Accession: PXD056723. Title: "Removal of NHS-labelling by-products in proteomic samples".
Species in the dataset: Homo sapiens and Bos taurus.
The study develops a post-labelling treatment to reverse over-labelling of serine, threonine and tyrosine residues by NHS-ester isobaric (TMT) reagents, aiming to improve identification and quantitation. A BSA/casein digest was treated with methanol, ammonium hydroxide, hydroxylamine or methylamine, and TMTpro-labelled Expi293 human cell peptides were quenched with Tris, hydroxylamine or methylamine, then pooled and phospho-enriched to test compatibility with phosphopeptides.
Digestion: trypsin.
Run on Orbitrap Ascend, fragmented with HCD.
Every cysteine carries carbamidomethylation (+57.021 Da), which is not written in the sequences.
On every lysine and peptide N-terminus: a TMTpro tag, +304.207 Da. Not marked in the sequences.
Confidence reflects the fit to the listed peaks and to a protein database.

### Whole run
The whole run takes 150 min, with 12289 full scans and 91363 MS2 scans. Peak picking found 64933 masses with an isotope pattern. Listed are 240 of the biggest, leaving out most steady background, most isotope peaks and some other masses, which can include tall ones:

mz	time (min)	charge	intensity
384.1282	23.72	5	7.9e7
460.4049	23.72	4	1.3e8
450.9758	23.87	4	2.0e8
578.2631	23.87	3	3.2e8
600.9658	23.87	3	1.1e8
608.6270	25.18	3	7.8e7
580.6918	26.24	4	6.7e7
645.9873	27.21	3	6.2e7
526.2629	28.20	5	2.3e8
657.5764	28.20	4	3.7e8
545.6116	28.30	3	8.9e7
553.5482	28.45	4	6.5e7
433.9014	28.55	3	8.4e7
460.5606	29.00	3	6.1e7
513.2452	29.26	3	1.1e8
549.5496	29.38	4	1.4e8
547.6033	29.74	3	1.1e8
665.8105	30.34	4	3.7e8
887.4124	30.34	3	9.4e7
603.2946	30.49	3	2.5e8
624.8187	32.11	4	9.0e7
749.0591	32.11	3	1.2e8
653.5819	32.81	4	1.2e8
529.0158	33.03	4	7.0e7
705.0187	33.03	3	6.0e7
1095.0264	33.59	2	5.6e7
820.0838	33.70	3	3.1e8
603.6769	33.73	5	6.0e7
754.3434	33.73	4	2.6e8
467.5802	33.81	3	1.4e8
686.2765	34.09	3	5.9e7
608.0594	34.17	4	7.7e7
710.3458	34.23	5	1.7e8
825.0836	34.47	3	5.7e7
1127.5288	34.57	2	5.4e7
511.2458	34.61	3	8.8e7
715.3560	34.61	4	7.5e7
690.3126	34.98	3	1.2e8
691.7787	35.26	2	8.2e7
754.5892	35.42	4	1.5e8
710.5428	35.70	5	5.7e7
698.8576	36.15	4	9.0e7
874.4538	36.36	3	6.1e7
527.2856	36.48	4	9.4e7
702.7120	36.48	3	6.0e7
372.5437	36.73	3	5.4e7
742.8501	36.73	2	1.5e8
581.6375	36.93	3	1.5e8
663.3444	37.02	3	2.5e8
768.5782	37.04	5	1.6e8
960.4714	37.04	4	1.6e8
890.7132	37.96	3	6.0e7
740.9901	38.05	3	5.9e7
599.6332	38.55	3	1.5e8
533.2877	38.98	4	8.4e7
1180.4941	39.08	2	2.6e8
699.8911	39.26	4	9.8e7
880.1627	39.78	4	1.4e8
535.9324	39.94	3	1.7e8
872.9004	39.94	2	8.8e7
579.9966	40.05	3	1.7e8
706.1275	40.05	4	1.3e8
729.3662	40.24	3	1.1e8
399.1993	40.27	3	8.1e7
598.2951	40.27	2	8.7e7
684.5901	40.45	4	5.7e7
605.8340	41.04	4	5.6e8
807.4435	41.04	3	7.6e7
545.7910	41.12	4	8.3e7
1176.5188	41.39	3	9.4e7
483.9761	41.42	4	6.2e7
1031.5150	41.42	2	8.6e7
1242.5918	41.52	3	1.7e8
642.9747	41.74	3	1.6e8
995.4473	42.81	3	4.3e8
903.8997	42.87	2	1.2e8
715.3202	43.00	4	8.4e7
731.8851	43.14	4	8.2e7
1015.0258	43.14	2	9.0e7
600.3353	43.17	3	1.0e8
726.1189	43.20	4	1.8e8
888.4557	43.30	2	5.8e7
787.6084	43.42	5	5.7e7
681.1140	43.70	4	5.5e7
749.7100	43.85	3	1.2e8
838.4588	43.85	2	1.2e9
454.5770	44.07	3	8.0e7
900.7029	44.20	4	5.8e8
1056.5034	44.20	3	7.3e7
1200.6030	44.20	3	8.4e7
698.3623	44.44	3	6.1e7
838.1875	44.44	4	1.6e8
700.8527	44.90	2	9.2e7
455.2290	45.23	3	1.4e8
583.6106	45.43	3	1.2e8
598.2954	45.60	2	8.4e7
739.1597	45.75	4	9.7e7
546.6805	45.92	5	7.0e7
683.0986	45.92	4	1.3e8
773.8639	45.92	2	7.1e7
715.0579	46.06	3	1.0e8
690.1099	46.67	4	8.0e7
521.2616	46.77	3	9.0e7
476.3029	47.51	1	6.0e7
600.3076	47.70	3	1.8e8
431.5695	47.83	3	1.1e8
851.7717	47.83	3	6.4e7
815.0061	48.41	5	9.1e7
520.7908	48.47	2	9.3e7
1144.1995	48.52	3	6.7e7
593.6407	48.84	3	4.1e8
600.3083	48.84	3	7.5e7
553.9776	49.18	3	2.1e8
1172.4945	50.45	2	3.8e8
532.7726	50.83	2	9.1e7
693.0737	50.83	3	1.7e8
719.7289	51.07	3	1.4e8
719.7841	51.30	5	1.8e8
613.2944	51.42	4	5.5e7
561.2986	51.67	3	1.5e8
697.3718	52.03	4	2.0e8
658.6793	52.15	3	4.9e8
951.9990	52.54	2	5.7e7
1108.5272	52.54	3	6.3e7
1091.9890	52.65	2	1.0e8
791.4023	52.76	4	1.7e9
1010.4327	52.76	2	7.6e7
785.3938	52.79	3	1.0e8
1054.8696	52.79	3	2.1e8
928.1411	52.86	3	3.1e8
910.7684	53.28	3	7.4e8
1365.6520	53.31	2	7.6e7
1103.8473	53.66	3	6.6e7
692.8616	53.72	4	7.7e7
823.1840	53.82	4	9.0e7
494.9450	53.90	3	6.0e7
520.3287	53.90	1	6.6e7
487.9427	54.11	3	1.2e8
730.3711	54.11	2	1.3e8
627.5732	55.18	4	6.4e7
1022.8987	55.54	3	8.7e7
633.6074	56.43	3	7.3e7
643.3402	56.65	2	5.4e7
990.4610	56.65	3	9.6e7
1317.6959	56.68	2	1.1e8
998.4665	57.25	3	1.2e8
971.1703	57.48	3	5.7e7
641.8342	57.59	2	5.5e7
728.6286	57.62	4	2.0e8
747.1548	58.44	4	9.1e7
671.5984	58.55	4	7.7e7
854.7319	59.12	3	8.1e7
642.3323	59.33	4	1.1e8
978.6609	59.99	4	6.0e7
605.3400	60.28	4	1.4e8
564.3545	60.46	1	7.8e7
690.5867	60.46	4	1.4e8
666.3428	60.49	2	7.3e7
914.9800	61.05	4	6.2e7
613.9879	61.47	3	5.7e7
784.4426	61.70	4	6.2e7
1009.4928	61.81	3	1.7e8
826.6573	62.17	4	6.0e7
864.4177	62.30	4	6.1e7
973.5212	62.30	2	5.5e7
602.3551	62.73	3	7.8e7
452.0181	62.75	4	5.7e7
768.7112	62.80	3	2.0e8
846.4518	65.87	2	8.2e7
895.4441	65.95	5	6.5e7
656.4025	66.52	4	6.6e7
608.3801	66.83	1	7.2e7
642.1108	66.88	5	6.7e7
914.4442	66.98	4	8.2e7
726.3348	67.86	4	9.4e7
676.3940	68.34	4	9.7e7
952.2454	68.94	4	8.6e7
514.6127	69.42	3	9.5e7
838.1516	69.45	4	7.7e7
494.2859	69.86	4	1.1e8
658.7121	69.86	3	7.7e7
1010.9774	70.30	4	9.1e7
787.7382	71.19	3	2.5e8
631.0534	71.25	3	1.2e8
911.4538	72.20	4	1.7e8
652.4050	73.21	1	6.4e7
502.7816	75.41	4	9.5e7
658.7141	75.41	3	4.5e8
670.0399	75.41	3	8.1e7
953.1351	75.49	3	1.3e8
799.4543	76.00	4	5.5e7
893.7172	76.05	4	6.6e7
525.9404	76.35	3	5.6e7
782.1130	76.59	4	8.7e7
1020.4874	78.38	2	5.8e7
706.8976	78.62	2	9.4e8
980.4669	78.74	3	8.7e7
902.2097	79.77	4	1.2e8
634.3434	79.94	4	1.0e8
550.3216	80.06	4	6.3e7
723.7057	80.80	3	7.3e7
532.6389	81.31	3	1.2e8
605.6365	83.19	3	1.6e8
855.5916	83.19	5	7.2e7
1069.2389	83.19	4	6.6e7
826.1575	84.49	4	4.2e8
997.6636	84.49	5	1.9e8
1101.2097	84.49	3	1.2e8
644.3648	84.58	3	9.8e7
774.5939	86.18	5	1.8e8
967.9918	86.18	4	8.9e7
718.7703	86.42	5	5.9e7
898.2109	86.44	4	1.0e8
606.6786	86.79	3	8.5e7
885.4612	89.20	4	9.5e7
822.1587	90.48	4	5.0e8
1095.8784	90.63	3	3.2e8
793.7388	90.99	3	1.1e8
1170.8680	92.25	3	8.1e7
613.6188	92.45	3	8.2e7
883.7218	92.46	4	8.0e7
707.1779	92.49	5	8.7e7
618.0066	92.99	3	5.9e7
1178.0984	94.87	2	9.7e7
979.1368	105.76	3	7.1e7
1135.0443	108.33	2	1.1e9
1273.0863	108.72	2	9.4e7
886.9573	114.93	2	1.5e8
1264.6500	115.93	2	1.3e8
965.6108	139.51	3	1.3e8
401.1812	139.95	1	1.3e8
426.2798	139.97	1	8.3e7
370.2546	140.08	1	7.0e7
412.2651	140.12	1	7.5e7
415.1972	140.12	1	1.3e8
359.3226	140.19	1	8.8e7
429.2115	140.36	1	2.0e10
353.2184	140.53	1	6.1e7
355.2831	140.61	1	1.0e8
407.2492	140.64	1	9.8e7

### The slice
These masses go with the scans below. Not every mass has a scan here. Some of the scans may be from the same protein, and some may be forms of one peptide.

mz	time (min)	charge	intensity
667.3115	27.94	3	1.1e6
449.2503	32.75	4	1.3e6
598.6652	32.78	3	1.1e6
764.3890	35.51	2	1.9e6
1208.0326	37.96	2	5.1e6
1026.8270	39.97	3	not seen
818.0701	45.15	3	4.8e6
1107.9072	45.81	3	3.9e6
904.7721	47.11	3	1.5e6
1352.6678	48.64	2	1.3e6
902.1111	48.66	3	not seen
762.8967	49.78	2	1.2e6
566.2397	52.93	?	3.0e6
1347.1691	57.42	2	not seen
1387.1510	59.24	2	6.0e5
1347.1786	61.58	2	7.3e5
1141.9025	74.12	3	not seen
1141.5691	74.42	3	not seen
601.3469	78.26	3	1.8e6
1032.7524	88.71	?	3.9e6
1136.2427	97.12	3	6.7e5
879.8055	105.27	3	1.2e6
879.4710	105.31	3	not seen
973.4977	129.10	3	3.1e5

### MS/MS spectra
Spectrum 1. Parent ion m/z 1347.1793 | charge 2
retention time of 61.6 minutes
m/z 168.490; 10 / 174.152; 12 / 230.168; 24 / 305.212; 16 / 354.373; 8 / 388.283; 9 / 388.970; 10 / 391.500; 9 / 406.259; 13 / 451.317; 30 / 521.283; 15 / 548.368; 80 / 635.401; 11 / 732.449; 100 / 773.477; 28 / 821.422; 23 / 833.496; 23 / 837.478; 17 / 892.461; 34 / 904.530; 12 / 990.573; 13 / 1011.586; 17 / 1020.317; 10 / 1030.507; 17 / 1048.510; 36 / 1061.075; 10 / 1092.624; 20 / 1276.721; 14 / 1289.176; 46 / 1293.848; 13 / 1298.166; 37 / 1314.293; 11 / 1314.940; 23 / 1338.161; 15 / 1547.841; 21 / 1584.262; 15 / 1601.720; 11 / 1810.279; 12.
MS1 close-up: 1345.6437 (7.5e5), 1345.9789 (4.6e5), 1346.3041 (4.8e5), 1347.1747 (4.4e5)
Fragment assignments: 451.317 (y1 +K) | 548.368 (y2 +P) | 635.401 (y3 +S) | 732.449 (y4 +P) | 833.496 (y5 +T) | 904.530 (y6 +A) | 1092.624 (y8 +ST) | 1276.721 (y10 +AI) | 1547.841 (y13 +PSS) | 406.259 (b1 +T) | 521.283 (b2 +D) | 821.422 (b5 +NSV) | 892.461 (b6 +A) | 1601.720 (b13) | 1048.510 (b8-H3PO4) | 1298.166 (parent-H3PO4^2) | 1338.161 (parent-H2O^2) | 305.212 (tag ion)
Sequences that fit: {"TDNSVASS[Phospho]PSSAISTATPSPK": 0.80, "TDNSVAS[Phospho]SPSSAISTATPSPK": 0.15}
Too few site-determining ions to place the modification firmly.
Source protein: Lysine-specific demethylase 6A (KDM6A, O15550)

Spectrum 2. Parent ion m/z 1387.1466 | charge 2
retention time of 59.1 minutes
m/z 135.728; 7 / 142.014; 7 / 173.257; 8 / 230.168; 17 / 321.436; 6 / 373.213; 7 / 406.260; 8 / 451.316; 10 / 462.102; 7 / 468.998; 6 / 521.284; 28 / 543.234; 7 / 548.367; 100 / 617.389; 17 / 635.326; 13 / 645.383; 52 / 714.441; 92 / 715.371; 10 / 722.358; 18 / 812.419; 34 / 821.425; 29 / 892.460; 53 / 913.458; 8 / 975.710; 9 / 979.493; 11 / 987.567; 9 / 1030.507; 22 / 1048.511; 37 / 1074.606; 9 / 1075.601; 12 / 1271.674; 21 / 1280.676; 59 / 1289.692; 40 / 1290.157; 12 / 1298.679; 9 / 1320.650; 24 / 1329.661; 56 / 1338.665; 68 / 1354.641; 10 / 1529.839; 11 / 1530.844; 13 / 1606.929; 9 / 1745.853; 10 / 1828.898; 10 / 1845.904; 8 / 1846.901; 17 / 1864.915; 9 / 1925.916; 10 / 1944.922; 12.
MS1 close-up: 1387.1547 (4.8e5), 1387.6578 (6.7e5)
Fragment assignments: 451.316 (y1 +K) | 548.367 (y2 +P) | 715.371 (y3 +S[Phospho]) | 812.419 (y4 +P) | 913.458 (y5 +T) | 406.260 (b1 +T) | 521.284 (b2 +D) | 635.326 (b3 +N) | 722.358 (b4 +S) | 821.425 (b5 +V) | 892.460 (b6 +A) | 979.493 (b7 +S) | 617.389 (y3-H3PO4) | 714.441 (y4-H3PO4) | 987.567 (y7-H3PO4) | 1074.606 (y8-H3PO4) | 1529.839 (y13-H3PO4) | 1048.511 (b8-H3PO4) | 1075.601 (y8-H3PO4+i) | 1530.844 (y13-H3PO4+i)
Sequences that fit: {"TDNSVASS[Phospho]PSSAISTATPS[Phospho]PK": 0.98}
Source protein: Lysine-specific demethylase 6A (KDM6A, O15550)

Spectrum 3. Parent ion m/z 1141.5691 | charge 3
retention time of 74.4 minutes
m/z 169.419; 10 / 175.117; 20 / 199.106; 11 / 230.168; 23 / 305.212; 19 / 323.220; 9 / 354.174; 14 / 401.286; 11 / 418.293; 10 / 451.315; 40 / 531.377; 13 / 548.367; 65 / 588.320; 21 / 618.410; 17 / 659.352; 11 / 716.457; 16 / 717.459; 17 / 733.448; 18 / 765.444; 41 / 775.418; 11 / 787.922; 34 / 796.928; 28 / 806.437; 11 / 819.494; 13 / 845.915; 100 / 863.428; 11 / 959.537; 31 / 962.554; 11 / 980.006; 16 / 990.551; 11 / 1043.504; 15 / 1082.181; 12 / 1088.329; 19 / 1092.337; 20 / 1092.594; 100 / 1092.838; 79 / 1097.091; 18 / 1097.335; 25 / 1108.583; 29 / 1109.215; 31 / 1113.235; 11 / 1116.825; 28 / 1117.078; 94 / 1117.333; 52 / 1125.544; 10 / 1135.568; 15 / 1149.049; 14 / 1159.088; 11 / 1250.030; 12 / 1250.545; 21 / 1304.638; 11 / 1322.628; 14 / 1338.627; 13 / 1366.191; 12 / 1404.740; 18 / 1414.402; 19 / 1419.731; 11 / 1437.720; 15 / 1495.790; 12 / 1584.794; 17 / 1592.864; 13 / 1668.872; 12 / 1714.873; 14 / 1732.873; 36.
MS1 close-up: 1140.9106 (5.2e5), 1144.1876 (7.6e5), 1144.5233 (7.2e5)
Fragment assignments: 451.315 (y1 +K) | 548.367 (y2 +P) | 733.448 (y4 +GQ) | 959.537 (y6 +PE) | 845.915 (y13^2) | 418.293 (b1 +L) | 531.377 (b2 +L) | 618.410 (b3 +S) | 765.444 (b4 +M[Oxidation]) | 990.551 (b7 +PGA) | 1732.873 (b16) | 1495.790 (y12-H3PO4) | 1592.864 (y13-H3PO4) | 796.928 (y13-H3PO4^2) | 1668.872 (b16-CH4SO) | 1714.873 (b16-H2O) | 962.554 (a7) | 1135.568 (parent-H2O^3) | 354.174 (int. PGAQ) | 305.212 (tag ion)
Sequences that fit: {"LLSM[Oxidation]PGAQGAAAAGSEPPPATTS[Phospho]PEGQPK": 0.70, "LLSM[Oxidation]PGAQGAAAAGSEPPPAT[Phospho]TSPEGQPK": 0.10, "LLSM[Oxidation]PGAQGAAAAGSEPPPATT[Phospho]SPEGQPK": 0.10}
Too few site-determining ions to place the modification firmly.
Source protein: Histone-lysine N-methyltransferase EHMT2 (EHMT2, Q96KQ7)

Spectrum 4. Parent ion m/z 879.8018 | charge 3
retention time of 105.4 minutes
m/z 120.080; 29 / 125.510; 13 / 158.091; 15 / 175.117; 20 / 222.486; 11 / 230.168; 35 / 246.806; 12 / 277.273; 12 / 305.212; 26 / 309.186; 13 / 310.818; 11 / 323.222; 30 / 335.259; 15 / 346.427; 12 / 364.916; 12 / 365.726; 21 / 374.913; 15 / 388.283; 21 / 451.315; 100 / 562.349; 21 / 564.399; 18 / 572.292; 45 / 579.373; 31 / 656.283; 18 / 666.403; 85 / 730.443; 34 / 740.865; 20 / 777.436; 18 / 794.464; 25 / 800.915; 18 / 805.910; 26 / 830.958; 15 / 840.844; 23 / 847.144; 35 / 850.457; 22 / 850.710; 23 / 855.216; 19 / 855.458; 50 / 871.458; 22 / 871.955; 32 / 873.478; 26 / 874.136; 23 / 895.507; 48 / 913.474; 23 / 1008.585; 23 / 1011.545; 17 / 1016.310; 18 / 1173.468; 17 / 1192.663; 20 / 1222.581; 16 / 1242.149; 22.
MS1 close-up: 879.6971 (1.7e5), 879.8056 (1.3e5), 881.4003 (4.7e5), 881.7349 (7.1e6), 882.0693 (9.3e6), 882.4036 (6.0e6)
Fragment assignments: 451.315 (y1 +K) | 579.373 (y2 +Q) | 666.403 (y3 +S) | 794.464 (y4 +Q) | 895.507 (y5 +T) | 1008.585 (y6 +L) | 572.292 (b7^2) | 871.458 (b13^2) | 562.349 (y2-NH3) | 777.436 (y4-NH3) | 309.186 (b3-H3PO4^2) | 730.443 (b4-H3PO4) | 365.726 (b4-H3PO4^2) | 805.910 (b12-H2O^2) | 913.474 (b14-NH3^2) | 120.080 (F immonium) | 305.212 (tag ion) | 871.955 (b13^2+i)
Sequences that fit: {"SRS[Phospho]LPAFPTSSLLTQSQK as its M+1 isotope": 0.65, "S[Phospho]RSLPAFPTSSLLTQSQK as its M+1 isotope": 0.30}
Too few site-determining ions to place the modification firmly.
Source protein: Lysosomal-trafficking regulator (LYST, Q99698)

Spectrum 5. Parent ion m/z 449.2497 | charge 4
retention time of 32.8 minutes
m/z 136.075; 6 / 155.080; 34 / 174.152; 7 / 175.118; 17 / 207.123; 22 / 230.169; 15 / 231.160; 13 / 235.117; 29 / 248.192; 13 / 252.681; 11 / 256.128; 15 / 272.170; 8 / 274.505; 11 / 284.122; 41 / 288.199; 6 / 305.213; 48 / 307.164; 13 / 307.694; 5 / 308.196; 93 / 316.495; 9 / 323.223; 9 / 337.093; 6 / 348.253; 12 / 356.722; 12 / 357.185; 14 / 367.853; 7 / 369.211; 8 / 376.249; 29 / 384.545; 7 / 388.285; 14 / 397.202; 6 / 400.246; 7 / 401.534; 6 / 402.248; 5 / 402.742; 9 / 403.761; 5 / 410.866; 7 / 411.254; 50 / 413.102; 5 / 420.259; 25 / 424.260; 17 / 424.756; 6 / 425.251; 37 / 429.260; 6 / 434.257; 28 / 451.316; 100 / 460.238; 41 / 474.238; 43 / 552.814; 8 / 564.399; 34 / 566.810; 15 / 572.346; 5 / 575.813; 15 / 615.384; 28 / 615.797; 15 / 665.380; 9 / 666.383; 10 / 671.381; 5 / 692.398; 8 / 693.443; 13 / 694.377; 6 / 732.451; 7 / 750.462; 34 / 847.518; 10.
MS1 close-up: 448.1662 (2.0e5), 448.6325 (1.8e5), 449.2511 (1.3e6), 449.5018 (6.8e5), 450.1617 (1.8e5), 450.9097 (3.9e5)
Fragment assignments: 451.316 (y1 +K) | 564.399 (y2 +L) | 693.443 (y3 +E) | 750.462 (y4 +G) | 847.518 (y5 +P) | 424.260 (y5^2) | 231.160 (b1^2 +R) | 357.185 (b3^2 +AT[Phospho]) | 474.238 (b5^2 +PH) | 316.495 (b5^3) | 367.853 (b7^3 +PG) | 615.797 (b8^2 +E) | 410.866 (b8^3) | 732.451 (y4-H2O) | 615.384 (b3-H3PO4) | 308.196 (b3-H3PO4^2) | 356.722 (b4-H3PO4^2) | 425.251 (b5-H3PO4^2) | 566.810 (b8-H3PO4^2) | 424.756 (parent-H3PO4^4) | 155.080 (int. PG) | 207.123 (int. PH-CO) | 235.117 (int. PH) | 284.122 (int. PGE) | 397.202 (int. PGEL) | 305.213 (tag ion)
Sequences that fit: {"RAT[Phospho]PHPGELK": 0.99}
Source protein: Leucine-rich repeat-containing protein 1 (LRRC1, Q9BTT6)

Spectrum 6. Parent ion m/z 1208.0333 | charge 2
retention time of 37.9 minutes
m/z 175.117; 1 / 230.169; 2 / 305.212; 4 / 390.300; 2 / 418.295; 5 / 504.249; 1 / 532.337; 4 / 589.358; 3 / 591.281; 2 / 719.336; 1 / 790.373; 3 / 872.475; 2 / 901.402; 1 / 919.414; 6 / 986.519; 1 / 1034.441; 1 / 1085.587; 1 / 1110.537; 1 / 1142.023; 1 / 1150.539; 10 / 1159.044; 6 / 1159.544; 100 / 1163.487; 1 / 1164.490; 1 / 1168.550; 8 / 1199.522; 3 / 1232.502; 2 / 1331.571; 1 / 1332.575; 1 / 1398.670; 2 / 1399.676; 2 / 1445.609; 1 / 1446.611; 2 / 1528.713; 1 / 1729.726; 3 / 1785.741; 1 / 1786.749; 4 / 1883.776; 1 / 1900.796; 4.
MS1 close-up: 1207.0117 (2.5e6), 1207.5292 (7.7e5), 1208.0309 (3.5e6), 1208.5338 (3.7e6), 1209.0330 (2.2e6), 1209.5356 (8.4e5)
Fragment assignments: 175.117 (y1 +R) | 504.249 (y4 +SNQ) | 591.281 (y5 +S) | 719.336 (y6 +Q) | 790.373 (y7 +A) | 919.414 (y8 +E) | 1034.441 (y9 +D) | 1163.487 (y10 +E) | 418.295 (b1 +L) | 532.337 (b2 +N) | 589.358 (b3 +G) | 872.475 (b6 +PGE) | 986.519 (b7 +N) | 1085.587 (b8 +V) | 901.402 (y8-H2O) | 1232.502 (y11-H3PO4) | 1331.571 (y12-H3PO4) | 1445.609 (y13-H3PO4) | 1785.741 (y17-H3PO4) | 1398.670 (b11-H3PO4) | 390.300 (a1) | 1159.044 (parent-H3PO4^2) | 1199.522 (parent-NH3^2) | 305.212 (tag ion) | 1164.490 (y10+i) | 1332.575 (y12-H3PO4+i) | 1399.676 (b11-H3PO4+i)
Sequences that fit: {"LNGPGENVS[Phospho]EDEAQSSNQR": 0.99}
Source protein: La-related protein 1B (LARP1B, Q659C4)

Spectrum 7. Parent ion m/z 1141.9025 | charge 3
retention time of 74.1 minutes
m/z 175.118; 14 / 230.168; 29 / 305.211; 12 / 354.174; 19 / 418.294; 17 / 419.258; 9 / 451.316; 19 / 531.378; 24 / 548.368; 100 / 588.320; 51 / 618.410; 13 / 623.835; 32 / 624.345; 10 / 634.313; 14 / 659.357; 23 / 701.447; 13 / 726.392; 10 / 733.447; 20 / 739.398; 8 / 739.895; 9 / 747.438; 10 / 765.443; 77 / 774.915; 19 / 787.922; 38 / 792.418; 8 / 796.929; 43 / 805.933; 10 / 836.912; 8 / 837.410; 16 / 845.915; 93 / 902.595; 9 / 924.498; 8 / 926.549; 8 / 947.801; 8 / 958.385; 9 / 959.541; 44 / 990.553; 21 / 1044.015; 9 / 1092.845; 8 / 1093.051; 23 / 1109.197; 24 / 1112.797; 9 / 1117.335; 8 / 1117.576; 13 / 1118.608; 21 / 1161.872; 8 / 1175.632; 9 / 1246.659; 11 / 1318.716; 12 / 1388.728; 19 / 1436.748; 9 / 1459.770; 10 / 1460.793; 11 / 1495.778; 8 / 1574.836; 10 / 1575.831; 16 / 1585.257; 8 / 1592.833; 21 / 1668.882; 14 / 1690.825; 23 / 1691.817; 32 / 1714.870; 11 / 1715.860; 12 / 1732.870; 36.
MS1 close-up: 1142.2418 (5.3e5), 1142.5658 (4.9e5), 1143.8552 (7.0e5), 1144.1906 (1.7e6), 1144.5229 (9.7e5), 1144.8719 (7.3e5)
Fragment assignments: 451.316 (y1 +K) | 548.368 (y2 +P) | 733.447 (y4 +GQ) | 959.541 (y6 +PE) | 1690.825 (y13) | 845.915 (y13^2) | 418.294 (b1 +L) | 531.378 (b2 +L) | 618.410 (b3 +S) | 765.443 (b4 +M[Oxidation]) | 990.553 (b7 +PGA) | 1118.608 (b8 +Q) | 1175.632 (b9 +G) | 1246.659 (b10 +A) | 1459.770 (b13 +AAA) | 1732.870 (b16 +GSE) | 1592.833 (y13-H3PO4) | 796.929 (y13-H3PO4^2) | 836.912 (y13-H2O^2) | 701.447 (b4-CH4SO) | 747.438 (b4-H2O) | 926.549 (b7-CH4SO) | 1668.882 (b16-CH4SO) | 1714.870 (b16-H2O) | 354.174 (int. PGAQ) | 305.211 (tag ion) | 837.410 (y13-H2O^2+i) | 1691.817 (y13+i) | 1715.860 (b16-H2O+i)
Sequences that fit: {"LLSM[Oxidation]PGAQGAAAAGSEPPPATTS[Phospho]PEGQPK as its M+1 isotope": 0.80, "LLSM[Oxidation]PGAQGAAAAGSEPPPAT[Phospho]TSPEGQPK as its M+1 isotope": 0.10, "LLSM[Oxidation]PGAQGAAAAGSEPPPATT[Phospho]SPEGQPK as its M+1 isotope": 0.10}
Too few site-determining ions to place the modification firmly.
Source protein: Histone-lysine N-methyltransferase EHMT2 (EHMT2, Q96KQ7)

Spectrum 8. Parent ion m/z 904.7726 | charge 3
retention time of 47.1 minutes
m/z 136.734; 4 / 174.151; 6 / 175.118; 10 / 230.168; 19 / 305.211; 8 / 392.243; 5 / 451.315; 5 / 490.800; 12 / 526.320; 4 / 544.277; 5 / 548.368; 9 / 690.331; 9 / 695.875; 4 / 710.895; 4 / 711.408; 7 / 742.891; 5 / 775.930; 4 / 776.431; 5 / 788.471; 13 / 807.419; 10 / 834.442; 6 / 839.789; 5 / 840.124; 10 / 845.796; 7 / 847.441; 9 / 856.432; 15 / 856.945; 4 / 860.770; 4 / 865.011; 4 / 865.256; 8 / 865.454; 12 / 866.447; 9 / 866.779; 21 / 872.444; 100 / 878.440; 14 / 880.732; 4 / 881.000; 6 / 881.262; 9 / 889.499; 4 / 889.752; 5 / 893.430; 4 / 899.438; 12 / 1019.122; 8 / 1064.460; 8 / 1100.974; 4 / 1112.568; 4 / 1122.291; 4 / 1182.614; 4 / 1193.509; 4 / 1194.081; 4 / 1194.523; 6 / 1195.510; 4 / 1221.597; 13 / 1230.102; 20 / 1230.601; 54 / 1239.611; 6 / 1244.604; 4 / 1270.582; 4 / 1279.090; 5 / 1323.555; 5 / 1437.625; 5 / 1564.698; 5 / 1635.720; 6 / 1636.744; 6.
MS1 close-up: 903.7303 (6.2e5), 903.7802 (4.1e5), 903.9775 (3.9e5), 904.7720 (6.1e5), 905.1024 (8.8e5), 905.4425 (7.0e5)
Fragment assignments: 175.118 (y1 +R) | 690.331 (y6) | 1064.460 (y10) | 1193.509 (y11 +E) | 392.243 (b1 +S) | 695.875 (b8^2) | 490.800 (b4-H3PO4^2) | 526.320 (b5-H3PO4^2) | 711.408 (b9-H3PO4^2) | 775.930 (b10-H3PO4^2) | 305.211 (tag ion) | 776.431 (b10-H3PO4^2+i)
Sequences that fit: {"SSKS[Phospho]AGALEEGTSEGQLCGR": 0.60, "SS[Phospho]KSAGALEEGTSEGQLCGR": 0.30}
Too few site-determining ions to place the modification firmly.
Source protein: Armadillo repeat-containing protein 10 (ARMC10, Q8N2F6)

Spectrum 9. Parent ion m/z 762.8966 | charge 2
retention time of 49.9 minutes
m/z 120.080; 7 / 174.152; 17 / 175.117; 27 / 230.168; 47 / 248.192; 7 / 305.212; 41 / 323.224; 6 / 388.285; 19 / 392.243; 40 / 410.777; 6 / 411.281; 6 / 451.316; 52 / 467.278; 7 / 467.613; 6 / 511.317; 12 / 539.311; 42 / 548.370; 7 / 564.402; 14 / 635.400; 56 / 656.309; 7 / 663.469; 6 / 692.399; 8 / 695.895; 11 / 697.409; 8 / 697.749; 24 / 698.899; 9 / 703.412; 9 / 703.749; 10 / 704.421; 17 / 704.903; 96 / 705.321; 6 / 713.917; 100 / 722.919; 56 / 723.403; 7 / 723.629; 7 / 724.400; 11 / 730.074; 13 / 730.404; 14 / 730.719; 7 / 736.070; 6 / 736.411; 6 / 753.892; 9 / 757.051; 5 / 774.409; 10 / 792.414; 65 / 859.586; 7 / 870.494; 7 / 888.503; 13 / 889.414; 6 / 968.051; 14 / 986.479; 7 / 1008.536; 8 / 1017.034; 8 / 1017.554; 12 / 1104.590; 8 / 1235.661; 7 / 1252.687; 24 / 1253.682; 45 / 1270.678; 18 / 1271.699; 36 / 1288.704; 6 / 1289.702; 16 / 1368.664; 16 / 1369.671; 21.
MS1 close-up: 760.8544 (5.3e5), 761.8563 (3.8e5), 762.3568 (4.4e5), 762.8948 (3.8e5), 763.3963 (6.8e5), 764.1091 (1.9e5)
Fragment assignments: 451.316 (y1 +K) | 635.400 (y3 +PS) | 986.479 (y6 +PSS[Phospho]) | 392.243 (b1 +S) | 539.311 (b2 +F) | 704.421 (y4-H3PO4) | 888.503 (y6-H3PO4) | 792.414 (b5-H3PO4) | 511.317 (a2) | 753.892 (parent-H2O^2) | 120.080 (F immonium) | 305.212 (tag ion)
Sequences that fit: {"SFPSS[Phospho]PSK": 0.98}
Source protein: Histone-lysine N-methyltransferase EHMT2 (EHMT2, Q96KQ7)

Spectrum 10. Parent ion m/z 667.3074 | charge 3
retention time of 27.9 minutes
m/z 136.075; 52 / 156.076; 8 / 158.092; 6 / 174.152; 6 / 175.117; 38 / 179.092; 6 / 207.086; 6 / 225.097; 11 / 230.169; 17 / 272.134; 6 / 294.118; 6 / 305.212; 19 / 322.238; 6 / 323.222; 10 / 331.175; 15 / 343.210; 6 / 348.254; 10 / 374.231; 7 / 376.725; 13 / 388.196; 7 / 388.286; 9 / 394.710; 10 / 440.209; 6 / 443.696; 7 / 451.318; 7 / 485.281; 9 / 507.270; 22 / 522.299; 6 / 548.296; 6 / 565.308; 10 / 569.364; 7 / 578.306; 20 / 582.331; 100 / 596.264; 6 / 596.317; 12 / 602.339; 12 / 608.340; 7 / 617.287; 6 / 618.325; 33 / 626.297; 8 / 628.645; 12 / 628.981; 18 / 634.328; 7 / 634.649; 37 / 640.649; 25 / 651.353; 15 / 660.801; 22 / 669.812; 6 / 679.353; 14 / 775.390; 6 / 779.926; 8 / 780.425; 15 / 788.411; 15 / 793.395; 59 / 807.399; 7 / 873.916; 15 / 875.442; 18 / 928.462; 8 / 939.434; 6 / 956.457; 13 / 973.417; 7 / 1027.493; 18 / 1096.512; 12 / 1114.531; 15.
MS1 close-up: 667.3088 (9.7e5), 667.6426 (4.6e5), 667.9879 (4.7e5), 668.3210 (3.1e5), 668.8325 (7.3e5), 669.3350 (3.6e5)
Fragment assignments: 175.117 (y1 +R) | 485.281 (y4 +PVN) | 582.331 (y5 +P) | 443.696 (y7^2 +HS[Phospho]) | 973.417 (y8 +S) | 507.270 (b2 +SD) | 578.306 (b3 +A) | 679.353 (b4 +T) | 793.395 (b5 +N) | 956.457 (b6 +Y) | 1027.493 (b7 +A) | 1114.531 (b8 +S) | 626.297 (b9^2 +H) | 158.092 (y1-NH3) | 272.134 (y2-NH3) | 565.308 (y5-NH3) | 651.353 (y6-H3PO4) | 788.411 (y7-H3PO4) | 394.710 (y7-H3PO4^2) | 875.442 (y8-H3PO4) | 775.390 (b5-H2O) | 939.434 (b6-NH3) | 1096.512 (b8-H2O) | 617.287 (b9-H2O^2) | 660.801 (b10-H3PO4^2) | 807.399 (b13-H3PO4^2) | 928.462 (a6) | 634.649 (parent-H3PO4^3) | 207.086 (int. SH-H2O) | 225.097 (int. SH) | 136.075 (Y immonium) | 305.212 (tag ion)
Sequences that fit: {"SDATNYASHS[Phospho]PPVNR": 0.99}
Source protein: AMSH-like protease (STAMBPL1, Q96FJ0)

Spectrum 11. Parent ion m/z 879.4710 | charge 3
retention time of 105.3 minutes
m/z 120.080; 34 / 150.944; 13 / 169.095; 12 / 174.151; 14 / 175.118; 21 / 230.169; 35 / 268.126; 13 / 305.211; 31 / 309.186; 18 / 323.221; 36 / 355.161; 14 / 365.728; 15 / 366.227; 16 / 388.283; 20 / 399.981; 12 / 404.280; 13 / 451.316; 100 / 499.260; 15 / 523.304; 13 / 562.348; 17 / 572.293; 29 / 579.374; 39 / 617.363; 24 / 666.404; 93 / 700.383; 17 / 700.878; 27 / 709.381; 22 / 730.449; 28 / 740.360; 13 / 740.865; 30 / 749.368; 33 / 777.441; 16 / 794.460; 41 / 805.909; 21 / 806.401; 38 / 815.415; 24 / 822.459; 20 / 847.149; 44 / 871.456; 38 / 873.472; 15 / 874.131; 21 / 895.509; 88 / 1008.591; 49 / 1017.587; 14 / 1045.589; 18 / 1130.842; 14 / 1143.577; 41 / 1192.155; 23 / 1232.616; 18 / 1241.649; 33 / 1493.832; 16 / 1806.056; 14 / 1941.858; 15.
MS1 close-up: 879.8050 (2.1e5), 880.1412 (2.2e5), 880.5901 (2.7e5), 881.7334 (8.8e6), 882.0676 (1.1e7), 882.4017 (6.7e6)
Fragment assignments: 451.316 (y1 +K) | 579.374 (y2 +Q) | 666.404 (y3 +S) | 794.460 (y4 +Q) | 895.509 (y5 +T) | 1008.591 (y6 +L) | 1493.832 (y11) | 1143.577 (b7) | 572.293 (b7^2) | 871.456 (b13^2) | 562.348 (y2-NH3) | 777.441 (y4-NH3) | 617.363 (b3-H3PO4) | 309.186 (b3-H3PO4^2) | 730.449 (b4-H3PO4) | 365.728 (b4-H3PO4^2) | 523.304 (b7-H3PO4^2) | 709.381 (b11-H3PO4^2) | 749.368 (b11-H2O^2) | 805.909 (b12-H2O^2) | 806.401 (b12-NH3^2) | 873.472 (parent-H2O^3) | 169.095 (int. PA) | 120.080 (F immonium) | 305.211 (tag ion)
Sequences that fit: {"SRS[Phospho]LPAFPTSSLLTQSQK": 0.70, "S[Phospho]RSLPAFPTSSLLTQSQK": 0.30}
Too few site-determining ions to place the modification firmly.
Source protein: Lysosomal-trafficking regulator (LYST, Q99698)

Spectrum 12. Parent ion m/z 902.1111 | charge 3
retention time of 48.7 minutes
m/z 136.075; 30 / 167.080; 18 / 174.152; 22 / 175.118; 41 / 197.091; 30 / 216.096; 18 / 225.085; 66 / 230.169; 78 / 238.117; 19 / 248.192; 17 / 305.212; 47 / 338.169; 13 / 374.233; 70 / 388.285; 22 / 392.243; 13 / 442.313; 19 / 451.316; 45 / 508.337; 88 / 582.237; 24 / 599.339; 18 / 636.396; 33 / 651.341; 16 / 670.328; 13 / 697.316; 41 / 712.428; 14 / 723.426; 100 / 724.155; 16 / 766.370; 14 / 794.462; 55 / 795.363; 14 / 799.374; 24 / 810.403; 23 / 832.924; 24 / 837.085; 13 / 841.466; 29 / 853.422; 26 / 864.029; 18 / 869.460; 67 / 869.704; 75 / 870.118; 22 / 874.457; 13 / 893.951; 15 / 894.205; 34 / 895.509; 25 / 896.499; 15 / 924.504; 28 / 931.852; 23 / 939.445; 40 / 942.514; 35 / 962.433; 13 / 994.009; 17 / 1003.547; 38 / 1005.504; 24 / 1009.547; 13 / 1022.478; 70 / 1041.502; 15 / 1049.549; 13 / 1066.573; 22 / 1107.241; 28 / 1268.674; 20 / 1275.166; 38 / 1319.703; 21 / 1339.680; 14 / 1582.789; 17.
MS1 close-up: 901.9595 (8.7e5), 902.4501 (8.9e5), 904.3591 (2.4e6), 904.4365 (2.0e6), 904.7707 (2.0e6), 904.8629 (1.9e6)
Fragment assignments: 451.316 (y1 +K) | 508.337 (y2 +G) | 636.396 (y3 +Q) | 723.426 (y4 +S) | 794.462 (y5 +A) | 895.509 (y6 +T) | 1009.547 (y7 +N) | 1066.573 (y8 +G) | 832.924 (y15^2) | 697.316 (b4) | 810.403 (b5 +L) | 939.445 (b6 +E) | 1049.549 (y8-NH3) | 599.339 (b4-H3PO4) | 712.428 (b5-H3PO4) | 841.466 (b6-H3PO4) | 942.514 (b7-H3PO4) | 1022.478 (b7-H2O) | 1268.674 (b11-H3PO4) | 869.460 (parent-H3PO4^3) | 216.096 (int. SQ) | 305.212 (tag ion)
Sequences that fit: {"S[Phospho]PGALETPSAAGSQGNTASQGK": 0.99}
Source protein: PALM2-AKAP2 fusion protein (PALM2AKAP2, Q9Y2D5)

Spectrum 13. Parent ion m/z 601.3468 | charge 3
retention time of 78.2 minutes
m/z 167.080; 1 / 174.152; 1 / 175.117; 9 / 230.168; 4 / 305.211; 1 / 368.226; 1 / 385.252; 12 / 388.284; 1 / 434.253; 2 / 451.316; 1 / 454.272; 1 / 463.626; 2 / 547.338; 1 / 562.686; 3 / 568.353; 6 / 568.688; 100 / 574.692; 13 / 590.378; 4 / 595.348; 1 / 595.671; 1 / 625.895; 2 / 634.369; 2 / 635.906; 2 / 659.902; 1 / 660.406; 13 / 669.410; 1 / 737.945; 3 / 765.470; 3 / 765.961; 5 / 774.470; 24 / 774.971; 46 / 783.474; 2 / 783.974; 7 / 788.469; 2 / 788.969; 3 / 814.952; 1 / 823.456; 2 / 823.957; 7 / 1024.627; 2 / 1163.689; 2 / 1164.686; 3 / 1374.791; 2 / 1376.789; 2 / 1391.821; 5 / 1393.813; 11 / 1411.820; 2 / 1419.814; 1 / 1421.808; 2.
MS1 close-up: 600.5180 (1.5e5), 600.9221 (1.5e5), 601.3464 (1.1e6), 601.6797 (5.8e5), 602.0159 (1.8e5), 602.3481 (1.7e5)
Fragment assignments: 175.117 (y1 +R) | 385.252 (y3 +PL) | 434.253 (b1 +E) | 547.338 (b2 +L) | 634.369 (b3 +S) | 590.378 (b5^2 +LK) | 625.895 (b6^2 +A) | 368.226 (y3-NH3) | 454.272 (y4-H3PO4) | 635.906 (y9-H3PO4^2) | 660.406 (b7-H3PO4^2) | 765.470 (b9-H3PO4^2) | 568.688 (parent-H3PO4^3) | 595.348 (parent-H2O^3) | 595.671 (parent-NH3^3) | 305.211 (tag ion)
Sequences that fit: {"ELSLKAS[Phospho]PLR": 0.99}
Source protein: RNA N(6)-adenosine-methyltransferase METTL16 (METTL16, Q86W50)

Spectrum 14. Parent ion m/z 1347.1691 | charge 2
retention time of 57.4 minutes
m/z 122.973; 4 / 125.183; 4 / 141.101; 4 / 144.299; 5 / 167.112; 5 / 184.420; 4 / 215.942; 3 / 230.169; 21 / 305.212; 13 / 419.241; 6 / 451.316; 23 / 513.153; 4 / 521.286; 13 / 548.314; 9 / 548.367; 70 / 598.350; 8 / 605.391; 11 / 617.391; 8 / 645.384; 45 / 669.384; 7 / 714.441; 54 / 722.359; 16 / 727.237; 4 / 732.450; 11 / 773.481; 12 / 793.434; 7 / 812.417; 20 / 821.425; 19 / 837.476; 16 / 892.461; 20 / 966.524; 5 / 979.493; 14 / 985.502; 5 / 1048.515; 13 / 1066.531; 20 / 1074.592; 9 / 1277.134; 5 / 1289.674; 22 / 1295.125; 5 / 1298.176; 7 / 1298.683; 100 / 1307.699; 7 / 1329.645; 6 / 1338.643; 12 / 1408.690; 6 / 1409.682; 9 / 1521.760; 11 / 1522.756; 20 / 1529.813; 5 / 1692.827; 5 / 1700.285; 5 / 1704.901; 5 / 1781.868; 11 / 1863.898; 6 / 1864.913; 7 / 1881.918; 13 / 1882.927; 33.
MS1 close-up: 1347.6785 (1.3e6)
Compared with scan 2, this peptide measures about 79.95 Da lighter. Shared peaks include that scan's b2, b4, b5, b6, b7, y1, y2 and y4.
Fragment assignments: 451.316 (y1 +K) | 548.367 (y2 +P) | 812.417 (y4 +PS[Phospho]) | 521.286 (b2 +TD) | 722.359 (b4 +NS) | 821.425 (b5 +V) | 892.461 (b6 +A) | 979.493 (b7 +S) | 1066.531 (b8 +S) | 1521.760 (b13) | 1881.918 (b17) | 617.391 (y3-H3PO4) | 714.441 (y4-H3PO4) | 1074.592 (y8-H3PO4) | 1048.515 (b8-H2O) | 1863.898 (b17-H2O) | 793.434 (a5) | 1298.176 (parent-H3PO4^2) | 1338.643 (parent-NH3^2) | 305.212 (tag ion) | 1522.756 (b13+i) | 1864.913 (b17-H2O+i)
Sequences that fit: {"TDNSVASSPSSAISTATPS[Phospho]PK": 0.99}
Source protein: Lysine-specific demethylase 6A (KDM6A, O15550)

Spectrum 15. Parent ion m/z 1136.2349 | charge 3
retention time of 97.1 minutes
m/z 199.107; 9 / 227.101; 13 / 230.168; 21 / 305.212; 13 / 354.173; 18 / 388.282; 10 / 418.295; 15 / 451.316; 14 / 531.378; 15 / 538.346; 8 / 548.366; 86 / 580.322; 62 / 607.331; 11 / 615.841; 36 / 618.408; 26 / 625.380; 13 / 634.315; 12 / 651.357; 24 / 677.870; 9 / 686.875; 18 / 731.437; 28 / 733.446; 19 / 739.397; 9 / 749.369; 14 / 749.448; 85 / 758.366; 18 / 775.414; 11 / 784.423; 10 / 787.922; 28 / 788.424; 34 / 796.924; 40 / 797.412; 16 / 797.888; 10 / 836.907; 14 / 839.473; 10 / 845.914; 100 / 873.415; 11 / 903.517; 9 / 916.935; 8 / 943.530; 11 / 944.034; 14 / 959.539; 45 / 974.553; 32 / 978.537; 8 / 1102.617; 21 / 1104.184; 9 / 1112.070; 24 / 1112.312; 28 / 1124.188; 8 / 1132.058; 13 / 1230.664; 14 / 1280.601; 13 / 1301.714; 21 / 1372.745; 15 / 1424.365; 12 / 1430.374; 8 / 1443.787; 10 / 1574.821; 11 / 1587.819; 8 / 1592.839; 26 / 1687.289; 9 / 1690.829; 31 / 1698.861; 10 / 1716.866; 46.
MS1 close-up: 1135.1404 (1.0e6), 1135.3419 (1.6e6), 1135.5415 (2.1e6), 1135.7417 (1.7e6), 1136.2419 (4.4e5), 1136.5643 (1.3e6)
Fragment assignments: 451.316 (y1 +K) | 548.366 (y2 +P) | 733.446 (y4 +GQ) | 959.539 (y6 +PE) | 1690.829 (y13) | 845.914 (y13^2) | 418.295 (b1 +L) | 531.378 (b2 +L) | 618.408 (b3 +S) | 749.448 (b4 +M) | 903.517 (b6 +PG) | 974.553 (b7 +A) | 1102.617 (b8 +Q) | 1230.664 (b10 +GA) | 1301.714 (b11 +A) | 1372.745 (b12 +A) | 1443.787 (b13 +A) | 1587.819 (b15 +GS) | 1716.866 (b16 +E) | 651.357 (y10-H3PO4^2) | 1592.839 (y13-H3PO4) | 796.924 (y13-H3PO4^2) | 836.907 (y13-H2O^2) | 731.437 (b4-H2O) | 1698.861 (b16-H2O) | 199.107 (int. EP-CO) | 227.101 (int. EP) | 354.173 (int. PGAQ) | 305.212 (tag ion)
Sequences that fit: {"LLSMPGAQGAAAAGSEPPPATTS[Phospho]PEGQPK": 0.80, "LLSMPGAQGAAAAGSEPPPAT[Phospho]TSPEGQPK": 0.10, "LLSMPGAQGAAAAGSEPPPATT[Phospho]SPEGQPK": 0.10}
Too few site-determining ions to place the modification firmly.
Source protein: Histone-lysine N-methyltransferase EHMT2 (EHMT2, Q96KQ7)

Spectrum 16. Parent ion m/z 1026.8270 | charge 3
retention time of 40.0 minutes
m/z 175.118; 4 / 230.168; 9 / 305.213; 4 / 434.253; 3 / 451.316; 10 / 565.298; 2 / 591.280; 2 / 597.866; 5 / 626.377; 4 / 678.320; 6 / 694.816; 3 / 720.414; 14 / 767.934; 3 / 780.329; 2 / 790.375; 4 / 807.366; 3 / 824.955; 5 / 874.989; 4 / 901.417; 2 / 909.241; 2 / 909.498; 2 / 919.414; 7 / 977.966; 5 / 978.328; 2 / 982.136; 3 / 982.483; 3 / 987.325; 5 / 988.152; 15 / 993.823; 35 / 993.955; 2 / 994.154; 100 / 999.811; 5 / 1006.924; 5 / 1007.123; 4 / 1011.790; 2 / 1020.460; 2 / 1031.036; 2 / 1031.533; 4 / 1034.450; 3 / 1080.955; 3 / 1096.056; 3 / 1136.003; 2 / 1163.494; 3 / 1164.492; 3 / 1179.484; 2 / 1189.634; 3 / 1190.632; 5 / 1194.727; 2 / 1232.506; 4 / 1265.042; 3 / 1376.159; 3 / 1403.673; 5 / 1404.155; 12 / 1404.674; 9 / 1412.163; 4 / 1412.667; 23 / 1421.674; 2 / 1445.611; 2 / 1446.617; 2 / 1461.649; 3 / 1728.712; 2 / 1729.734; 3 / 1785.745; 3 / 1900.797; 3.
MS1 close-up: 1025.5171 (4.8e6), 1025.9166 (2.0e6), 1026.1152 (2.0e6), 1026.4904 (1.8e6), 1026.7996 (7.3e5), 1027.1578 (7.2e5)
Fragment assignments: 175.118 (y1 +R) | 591.280 (y5) | 790.375 (y7 +AQ) | 919.414 (y8 +E) | 1034.450 (y9 +D) | 1163.494 (y10 +E) | 434.253 (b1 +E) | 1194.727 (b5) | 597.866 (b5^2) | 626.377 (b6^2 +G) | 767.934 (b9^2 +PGE) | 824.955 (b10^2 +N) | 1232.506 (y11-H3PO4) | 1445.611 (y13-H3PO4) | 1785.745 (y17-H3PO4) | 1031.036 (b14-H3PO4^2) | 993.823 (parent-H3PO4^3) | 305.213 (tag ion) | 994.154 (parent-H3PO4^3+i) | 1031.533 (b14-H3PO4^2+i) | 1164.492 (y10+i) | 1446.617 (y13-H3PO4+i)
Sequences that fit: {"ETKLNGPGENVS[Phospho]EDEAQSSNQR as its M+1 isotope": 0.98}
Source protein: La-related protein 1B (LARP1B, Q659C4)

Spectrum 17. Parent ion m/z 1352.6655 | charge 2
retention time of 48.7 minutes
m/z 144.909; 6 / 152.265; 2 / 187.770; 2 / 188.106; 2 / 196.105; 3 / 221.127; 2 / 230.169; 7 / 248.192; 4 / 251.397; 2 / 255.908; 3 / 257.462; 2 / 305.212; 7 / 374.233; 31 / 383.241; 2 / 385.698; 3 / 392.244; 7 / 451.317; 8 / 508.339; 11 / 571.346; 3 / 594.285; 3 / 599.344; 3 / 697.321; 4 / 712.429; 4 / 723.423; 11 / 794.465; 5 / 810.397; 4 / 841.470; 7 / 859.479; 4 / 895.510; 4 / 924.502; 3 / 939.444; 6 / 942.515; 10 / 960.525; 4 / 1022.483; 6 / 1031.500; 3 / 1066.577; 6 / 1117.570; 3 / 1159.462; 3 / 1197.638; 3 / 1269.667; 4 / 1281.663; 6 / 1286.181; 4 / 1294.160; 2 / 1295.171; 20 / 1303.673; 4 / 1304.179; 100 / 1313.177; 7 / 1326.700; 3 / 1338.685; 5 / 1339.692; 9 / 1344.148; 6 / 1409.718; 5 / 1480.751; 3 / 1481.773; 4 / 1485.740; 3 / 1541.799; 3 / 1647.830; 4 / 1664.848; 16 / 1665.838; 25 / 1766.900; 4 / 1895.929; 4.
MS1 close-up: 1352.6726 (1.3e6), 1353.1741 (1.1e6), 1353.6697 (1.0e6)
The same neutral mass as scan 12, in a different charge state and at about the same time. Recurring here: that scan's b5, b6, y1, y2, y4, y5, y6 and y8.
Fragment assignments: 451.317 (y1 +K) | 508.339 (y2 +G) | 723.423 (y4 +SQ) | 794.465 (y5 +A) | 895.510 (y6 +T) | 1066.577 (y8 +GN) | 1281.663 (y10 +SQ) | 1338.685 (y11 +G) | 1409.718 (y12 +A) | 1480.751 (y13 +A) | 1664.848 (y15 +PS) | 697.321 (b4) | 810.397 (b5 +L) | 939.444 (b6 +E) | 1647.830 (y15-NH3) | 599.344 (b4-H3PO4) | 712.429 (b5-H3PO4) | 841.470 (b6-H3PO4) | 942.515 (b7-H3PO4) | 1022.483 (b7-H2O) | 1197.638 (b10-H3PO4) | 1303.673 (parent-H3PO4^2) | 1344.148 (parent-NH3^2) | 305.212 (tag ion) | 1665.838 (y15+i)
Sequences that fit: {"S[Phospho]PGALETPSAAGSQGNTASQGK": 0.99}
Source protein: PALM2-AKAP2 fusion protein (PALM2AKAP2, Q9Y2D5)

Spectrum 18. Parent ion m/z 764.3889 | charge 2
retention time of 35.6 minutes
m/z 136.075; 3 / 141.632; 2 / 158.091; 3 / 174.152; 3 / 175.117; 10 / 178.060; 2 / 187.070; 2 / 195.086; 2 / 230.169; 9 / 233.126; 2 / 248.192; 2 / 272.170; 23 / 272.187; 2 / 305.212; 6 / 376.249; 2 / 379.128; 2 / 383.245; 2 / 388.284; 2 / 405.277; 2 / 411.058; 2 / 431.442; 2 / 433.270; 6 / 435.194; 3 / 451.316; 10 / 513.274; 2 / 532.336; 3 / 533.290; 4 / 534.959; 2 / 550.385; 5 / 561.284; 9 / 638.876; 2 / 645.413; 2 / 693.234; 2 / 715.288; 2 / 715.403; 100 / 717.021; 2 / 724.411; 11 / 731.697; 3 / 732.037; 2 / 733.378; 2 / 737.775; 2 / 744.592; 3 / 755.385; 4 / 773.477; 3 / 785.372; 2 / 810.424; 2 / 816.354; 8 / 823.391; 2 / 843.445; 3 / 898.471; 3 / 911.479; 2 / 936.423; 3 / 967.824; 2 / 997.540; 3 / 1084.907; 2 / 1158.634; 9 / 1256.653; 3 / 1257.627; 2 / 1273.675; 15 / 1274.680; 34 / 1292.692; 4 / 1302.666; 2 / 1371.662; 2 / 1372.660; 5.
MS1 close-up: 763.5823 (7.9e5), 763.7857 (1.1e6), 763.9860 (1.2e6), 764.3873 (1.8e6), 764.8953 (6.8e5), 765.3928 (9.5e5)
Fragment assignments: 175.117 (y1 +R) | 272.170 (y2 +P) | 433.270 (b1 +Q) | 532.336 (b2 +V) | 645.413 (b3 +L) | 773.477 (b4 +Q) | 158.091 (y1-NH3) | 898.471 (y8-H3PO4) | 997.540 (y9-H3PO4) | 1158.634 (b8-H3PO4) | 405.277 (a1) | 715.403 (parent-H3PO4^2) | 755.385 (parent-H2O^2) | 305.212 (tag ion)
Sequences that fit: {"QVLQSTQS[Phospho]PR": 0.80, "QVLQS[Phospho]TQSPR": 0.15}
Too few site-determining ions to place the modification firmly.
Source protein: PALM2-AKAP2 fusion protein (PALM2AKAP2, Q9Y2D5)

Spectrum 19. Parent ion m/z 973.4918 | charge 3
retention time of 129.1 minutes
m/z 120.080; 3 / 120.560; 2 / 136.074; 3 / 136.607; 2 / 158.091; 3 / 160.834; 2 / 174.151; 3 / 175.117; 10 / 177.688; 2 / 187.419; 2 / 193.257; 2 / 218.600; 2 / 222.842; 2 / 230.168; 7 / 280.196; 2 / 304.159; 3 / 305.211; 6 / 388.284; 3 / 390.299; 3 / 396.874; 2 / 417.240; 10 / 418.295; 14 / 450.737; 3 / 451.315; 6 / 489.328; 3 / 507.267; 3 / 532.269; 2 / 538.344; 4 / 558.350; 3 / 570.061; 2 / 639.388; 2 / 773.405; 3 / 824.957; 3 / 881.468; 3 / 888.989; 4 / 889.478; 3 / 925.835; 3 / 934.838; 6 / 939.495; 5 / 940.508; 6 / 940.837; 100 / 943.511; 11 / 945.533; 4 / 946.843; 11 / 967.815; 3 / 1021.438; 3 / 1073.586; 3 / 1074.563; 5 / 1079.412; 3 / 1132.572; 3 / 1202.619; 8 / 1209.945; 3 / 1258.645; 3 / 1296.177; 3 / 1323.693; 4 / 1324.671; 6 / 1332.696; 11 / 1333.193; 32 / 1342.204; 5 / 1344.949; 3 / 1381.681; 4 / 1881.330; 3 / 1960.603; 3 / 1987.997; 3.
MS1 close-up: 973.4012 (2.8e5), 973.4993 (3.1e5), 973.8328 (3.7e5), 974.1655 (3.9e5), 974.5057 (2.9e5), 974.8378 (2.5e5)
Fragment assignments: 175.117 (y1 +R) | 304.159 (y2 +E) | 417.240 (y3 +L) | 532.269 (y4 +D) | 773.405 (y6 +IQ) | 943.511 (y8 +AV) | 824.957 (y12^2) | 888.989 (y13^2 +Q) | 945.533 (y14^2 +I) | 1074.563 (y16^2 +EE) | 418.295 (b1 +I) | 489.328 (b2 +A) | 158.091 (y1-NH3) | 558.350 (b3-H3PO4) | 939.495 (b12-H3PO4^2) | 1202.619 (b17-H3PO4^2) | 1323.693 (b19-H3PO4^2) | 390.299 (a1) | 940.837 (parent-H3PO4^3) | 967.815 (parent-NH3^3) | 305.211 (tag ion)
Sequences that fit: {"IAS[Phospho]DEEIQGTKDAVIQDLER": 0.99}
Source protein: Palladin (PALLD, Q8WX93)

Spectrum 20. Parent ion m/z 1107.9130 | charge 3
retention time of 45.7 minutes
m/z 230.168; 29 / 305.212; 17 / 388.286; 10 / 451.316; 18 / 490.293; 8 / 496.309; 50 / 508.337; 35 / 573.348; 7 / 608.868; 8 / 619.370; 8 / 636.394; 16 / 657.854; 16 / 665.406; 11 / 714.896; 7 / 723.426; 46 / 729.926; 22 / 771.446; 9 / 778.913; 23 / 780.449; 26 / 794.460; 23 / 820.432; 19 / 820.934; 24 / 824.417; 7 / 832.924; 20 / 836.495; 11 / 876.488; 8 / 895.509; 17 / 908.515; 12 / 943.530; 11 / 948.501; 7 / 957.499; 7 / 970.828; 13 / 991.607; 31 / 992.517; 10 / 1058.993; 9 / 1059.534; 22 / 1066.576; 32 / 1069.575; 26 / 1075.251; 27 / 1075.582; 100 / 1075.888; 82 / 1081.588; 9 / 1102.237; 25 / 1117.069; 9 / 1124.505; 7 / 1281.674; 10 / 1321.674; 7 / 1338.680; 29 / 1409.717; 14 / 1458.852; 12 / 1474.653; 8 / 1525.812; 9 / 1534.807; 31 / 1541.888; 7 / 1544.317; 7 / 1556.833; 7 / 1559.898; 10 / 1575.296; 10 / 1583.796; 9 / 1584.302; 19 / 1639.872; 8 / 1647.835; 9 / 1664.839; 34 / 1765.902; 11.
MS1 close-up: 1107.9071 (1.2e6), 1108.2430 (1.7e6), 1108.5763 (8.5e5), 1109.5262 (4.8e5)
Compared with scan 17, this peptide measures about 617.40 Da heavier. The peaks in common include scan 17's y4, y5, y6, y8, y10, y11, y12 and y15. Shifted by that mass: that scan's b6 to 1556.833 (b9 here).
Fragment assignments: 451.316 (y1 +K) | 508.337 (y2 +G) | 636.394 (y3 +Q) | 723.426 (y4 +S) | 794.460 (y5 +A) | 895.509 (y6 +T) | 1066.576 (y8 +GN) | 1281.674 (y10 +SQ) | 1338.680 (y11 +G) | 1409.717 (y12 +A) | 1664.839 (y15 +PSA) | 832.924 (y15^2) | 1765.902 (y16 +T) | 1117.069 (y21^2) | 490.293 (b2 +GQ) | 657.854 (b7^2) | 1556.833 (b9 +LE) | 778.913 (b9^2) | 992.517 (b14^2) | 619.370 (y3-NH3) | 824.417 (y15-NH3^2) | 1059.534 (y20-H2O^2) | 991.607 (b4-H3PO4) | 496.309 (b4-H3PO4^2) | 573.348 (b6-H3PO4^2) | 608.868 (b7-H3PO4^2) | 665.406 (b8-H3PO4^2) | 1458.852 (b9-H3PO4) | 729.926 (b9-H3PO4^2) | 1559.898 (b10-H3PO4) | 1639.872 (b10-H2O) | 780.449 (b10-H3PO4^2) | 820.432 (b10-H2O^2) | 943.530 (b14-H3PO4^2) | 1075.251 (parent-H3PO4^3) | 1102.237 (parent-NH3^3) | 305.212 (tag ion) | 820.934 (b10-H2O^2+i) | 1075.582 (parent-H3PO4^3+i)
Sequences that fit: {"GQKS[Phospho]PGALETPSAAGSQGNTASQGK": 0.99}
Source protein: PALM2-AKAP2 fusion protein (PALM2AKAP2, Q9Y2D5)

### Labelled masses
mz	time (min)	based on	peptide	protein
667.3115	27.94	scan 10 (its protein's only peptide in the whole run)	SDATNYASHS[Phospho]PPVNR	STAMBPL1 (rests on one peptide)
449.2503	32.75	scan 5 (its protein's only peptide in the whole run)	RAT[Phospho]PHPGELK	LRRC1 (rests on one peptide)
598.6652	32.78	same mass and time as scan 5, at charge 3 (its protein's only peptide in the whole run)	RAT[Phospho]PHPGELK	LRRC1 (rests on one peptide)
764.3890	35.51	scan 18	QVLQSTQS[Phospho]PR (site uncertain)	PALM2AKAP2
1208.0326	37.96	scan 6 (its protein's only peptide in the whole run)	LNGPGENVS[Phospho]EDEAQSSNQR	LARP1B (rests on one peptide)
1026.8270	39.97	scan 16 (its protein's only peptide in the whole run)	ETKLNGPGENVS[Phospho]EDEAQSSNQR as its M+1 isotope	LARP1B (rests on one peptide)
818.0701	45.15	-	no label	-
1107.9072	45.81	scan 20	GQKS[Phospho]PGALETPSAAGSQGNTASQGK	PALM2AKAP2
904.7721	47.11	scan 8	SSKS[Phospho]AGALEEGTSEGQLCGR (site uncertain)	ARMC10
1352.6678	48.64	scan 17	S[Phospho]PGALETPSAAGSQGNTASQGK	PALM2AKAP2
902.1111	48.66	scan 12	S[Phospho]PGALETPSAAGSQGNTASQGK	PALM2AKAP2
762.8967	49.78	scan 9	SFPSS[Phospho]PSK	EHMT2
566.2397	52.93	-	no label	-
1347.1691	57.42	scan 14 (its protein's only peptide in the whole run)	TDNSVASSPSSAISTATPS[Phospho]PK	KDM6A (rests on one peptide)
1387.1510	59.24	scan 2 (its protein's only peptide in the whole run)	TDNSVASS[Phospho]PSSAISTATPS[Phospho]PK	KDM6A (rests on one peptide)
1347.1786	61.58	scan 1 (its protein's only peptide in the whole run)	TDNSVASS[Phospho]PSSAISTATPSPK (site uncertain)	KDM6A (rests on one peptide)
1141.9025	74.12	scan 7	LLSM[Oxidation]PGAQGAAAAGSEPPPATTS[Phospho]PEGQPK as its M+1 isotope (site uncertain)	EHMT2
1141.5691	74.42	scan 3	LLSM[Oxidation]PGAQGAAAAGSEPPPATTS[Phospho]PEGQPK (site uncertain)	EHMT2
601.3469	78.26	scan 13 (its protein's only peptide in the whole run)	ELSLKAS[Phospho]PLR	METTL16 (rests on one peptide)
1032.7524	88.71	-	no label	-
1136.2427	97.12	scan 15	LLSMPGAQGAAAAGSEPPPATTS[Phospho]PEGQPK (site uncertain)	EHMT2
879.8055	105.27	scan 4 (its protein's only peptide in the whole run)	SRS[Phospho]LPAFPTSSLLTQSQK as its M+1 isotope (site uncertain)	LYST (rests on one peptide)
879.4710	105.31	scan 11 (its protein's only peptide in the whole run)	SRS[Phospho]LPAFPTSSLLTQSQK (site uncertain)	LYST (rests on one peptide)
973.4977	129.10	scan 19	IAS[Phospho]DEEIQGTKDAVIQDLER	PALLD

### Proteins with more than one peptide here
- Scans 3, 7, 9 and 15: 2 peptides of Histone-lysine N-methyltransferase EHMT2 (EHMT2, Q96KQ7). These scans cover residues 115-122 and 151-179 of its 1210 residues.
- Scans 6 and 16: 2 peptides of La-related protein 1B (LARP1B, Q659C4). These scans cover residues 49-70 of its 914 residues.
- Scans 12, 17, 18 and 20: 3 peptides of PALM2-AKAP2 fusion protein (PALM2AKAP2, Q9Y2D5). These scans cover residues 621-645 and 972-981 of its 1103 residues.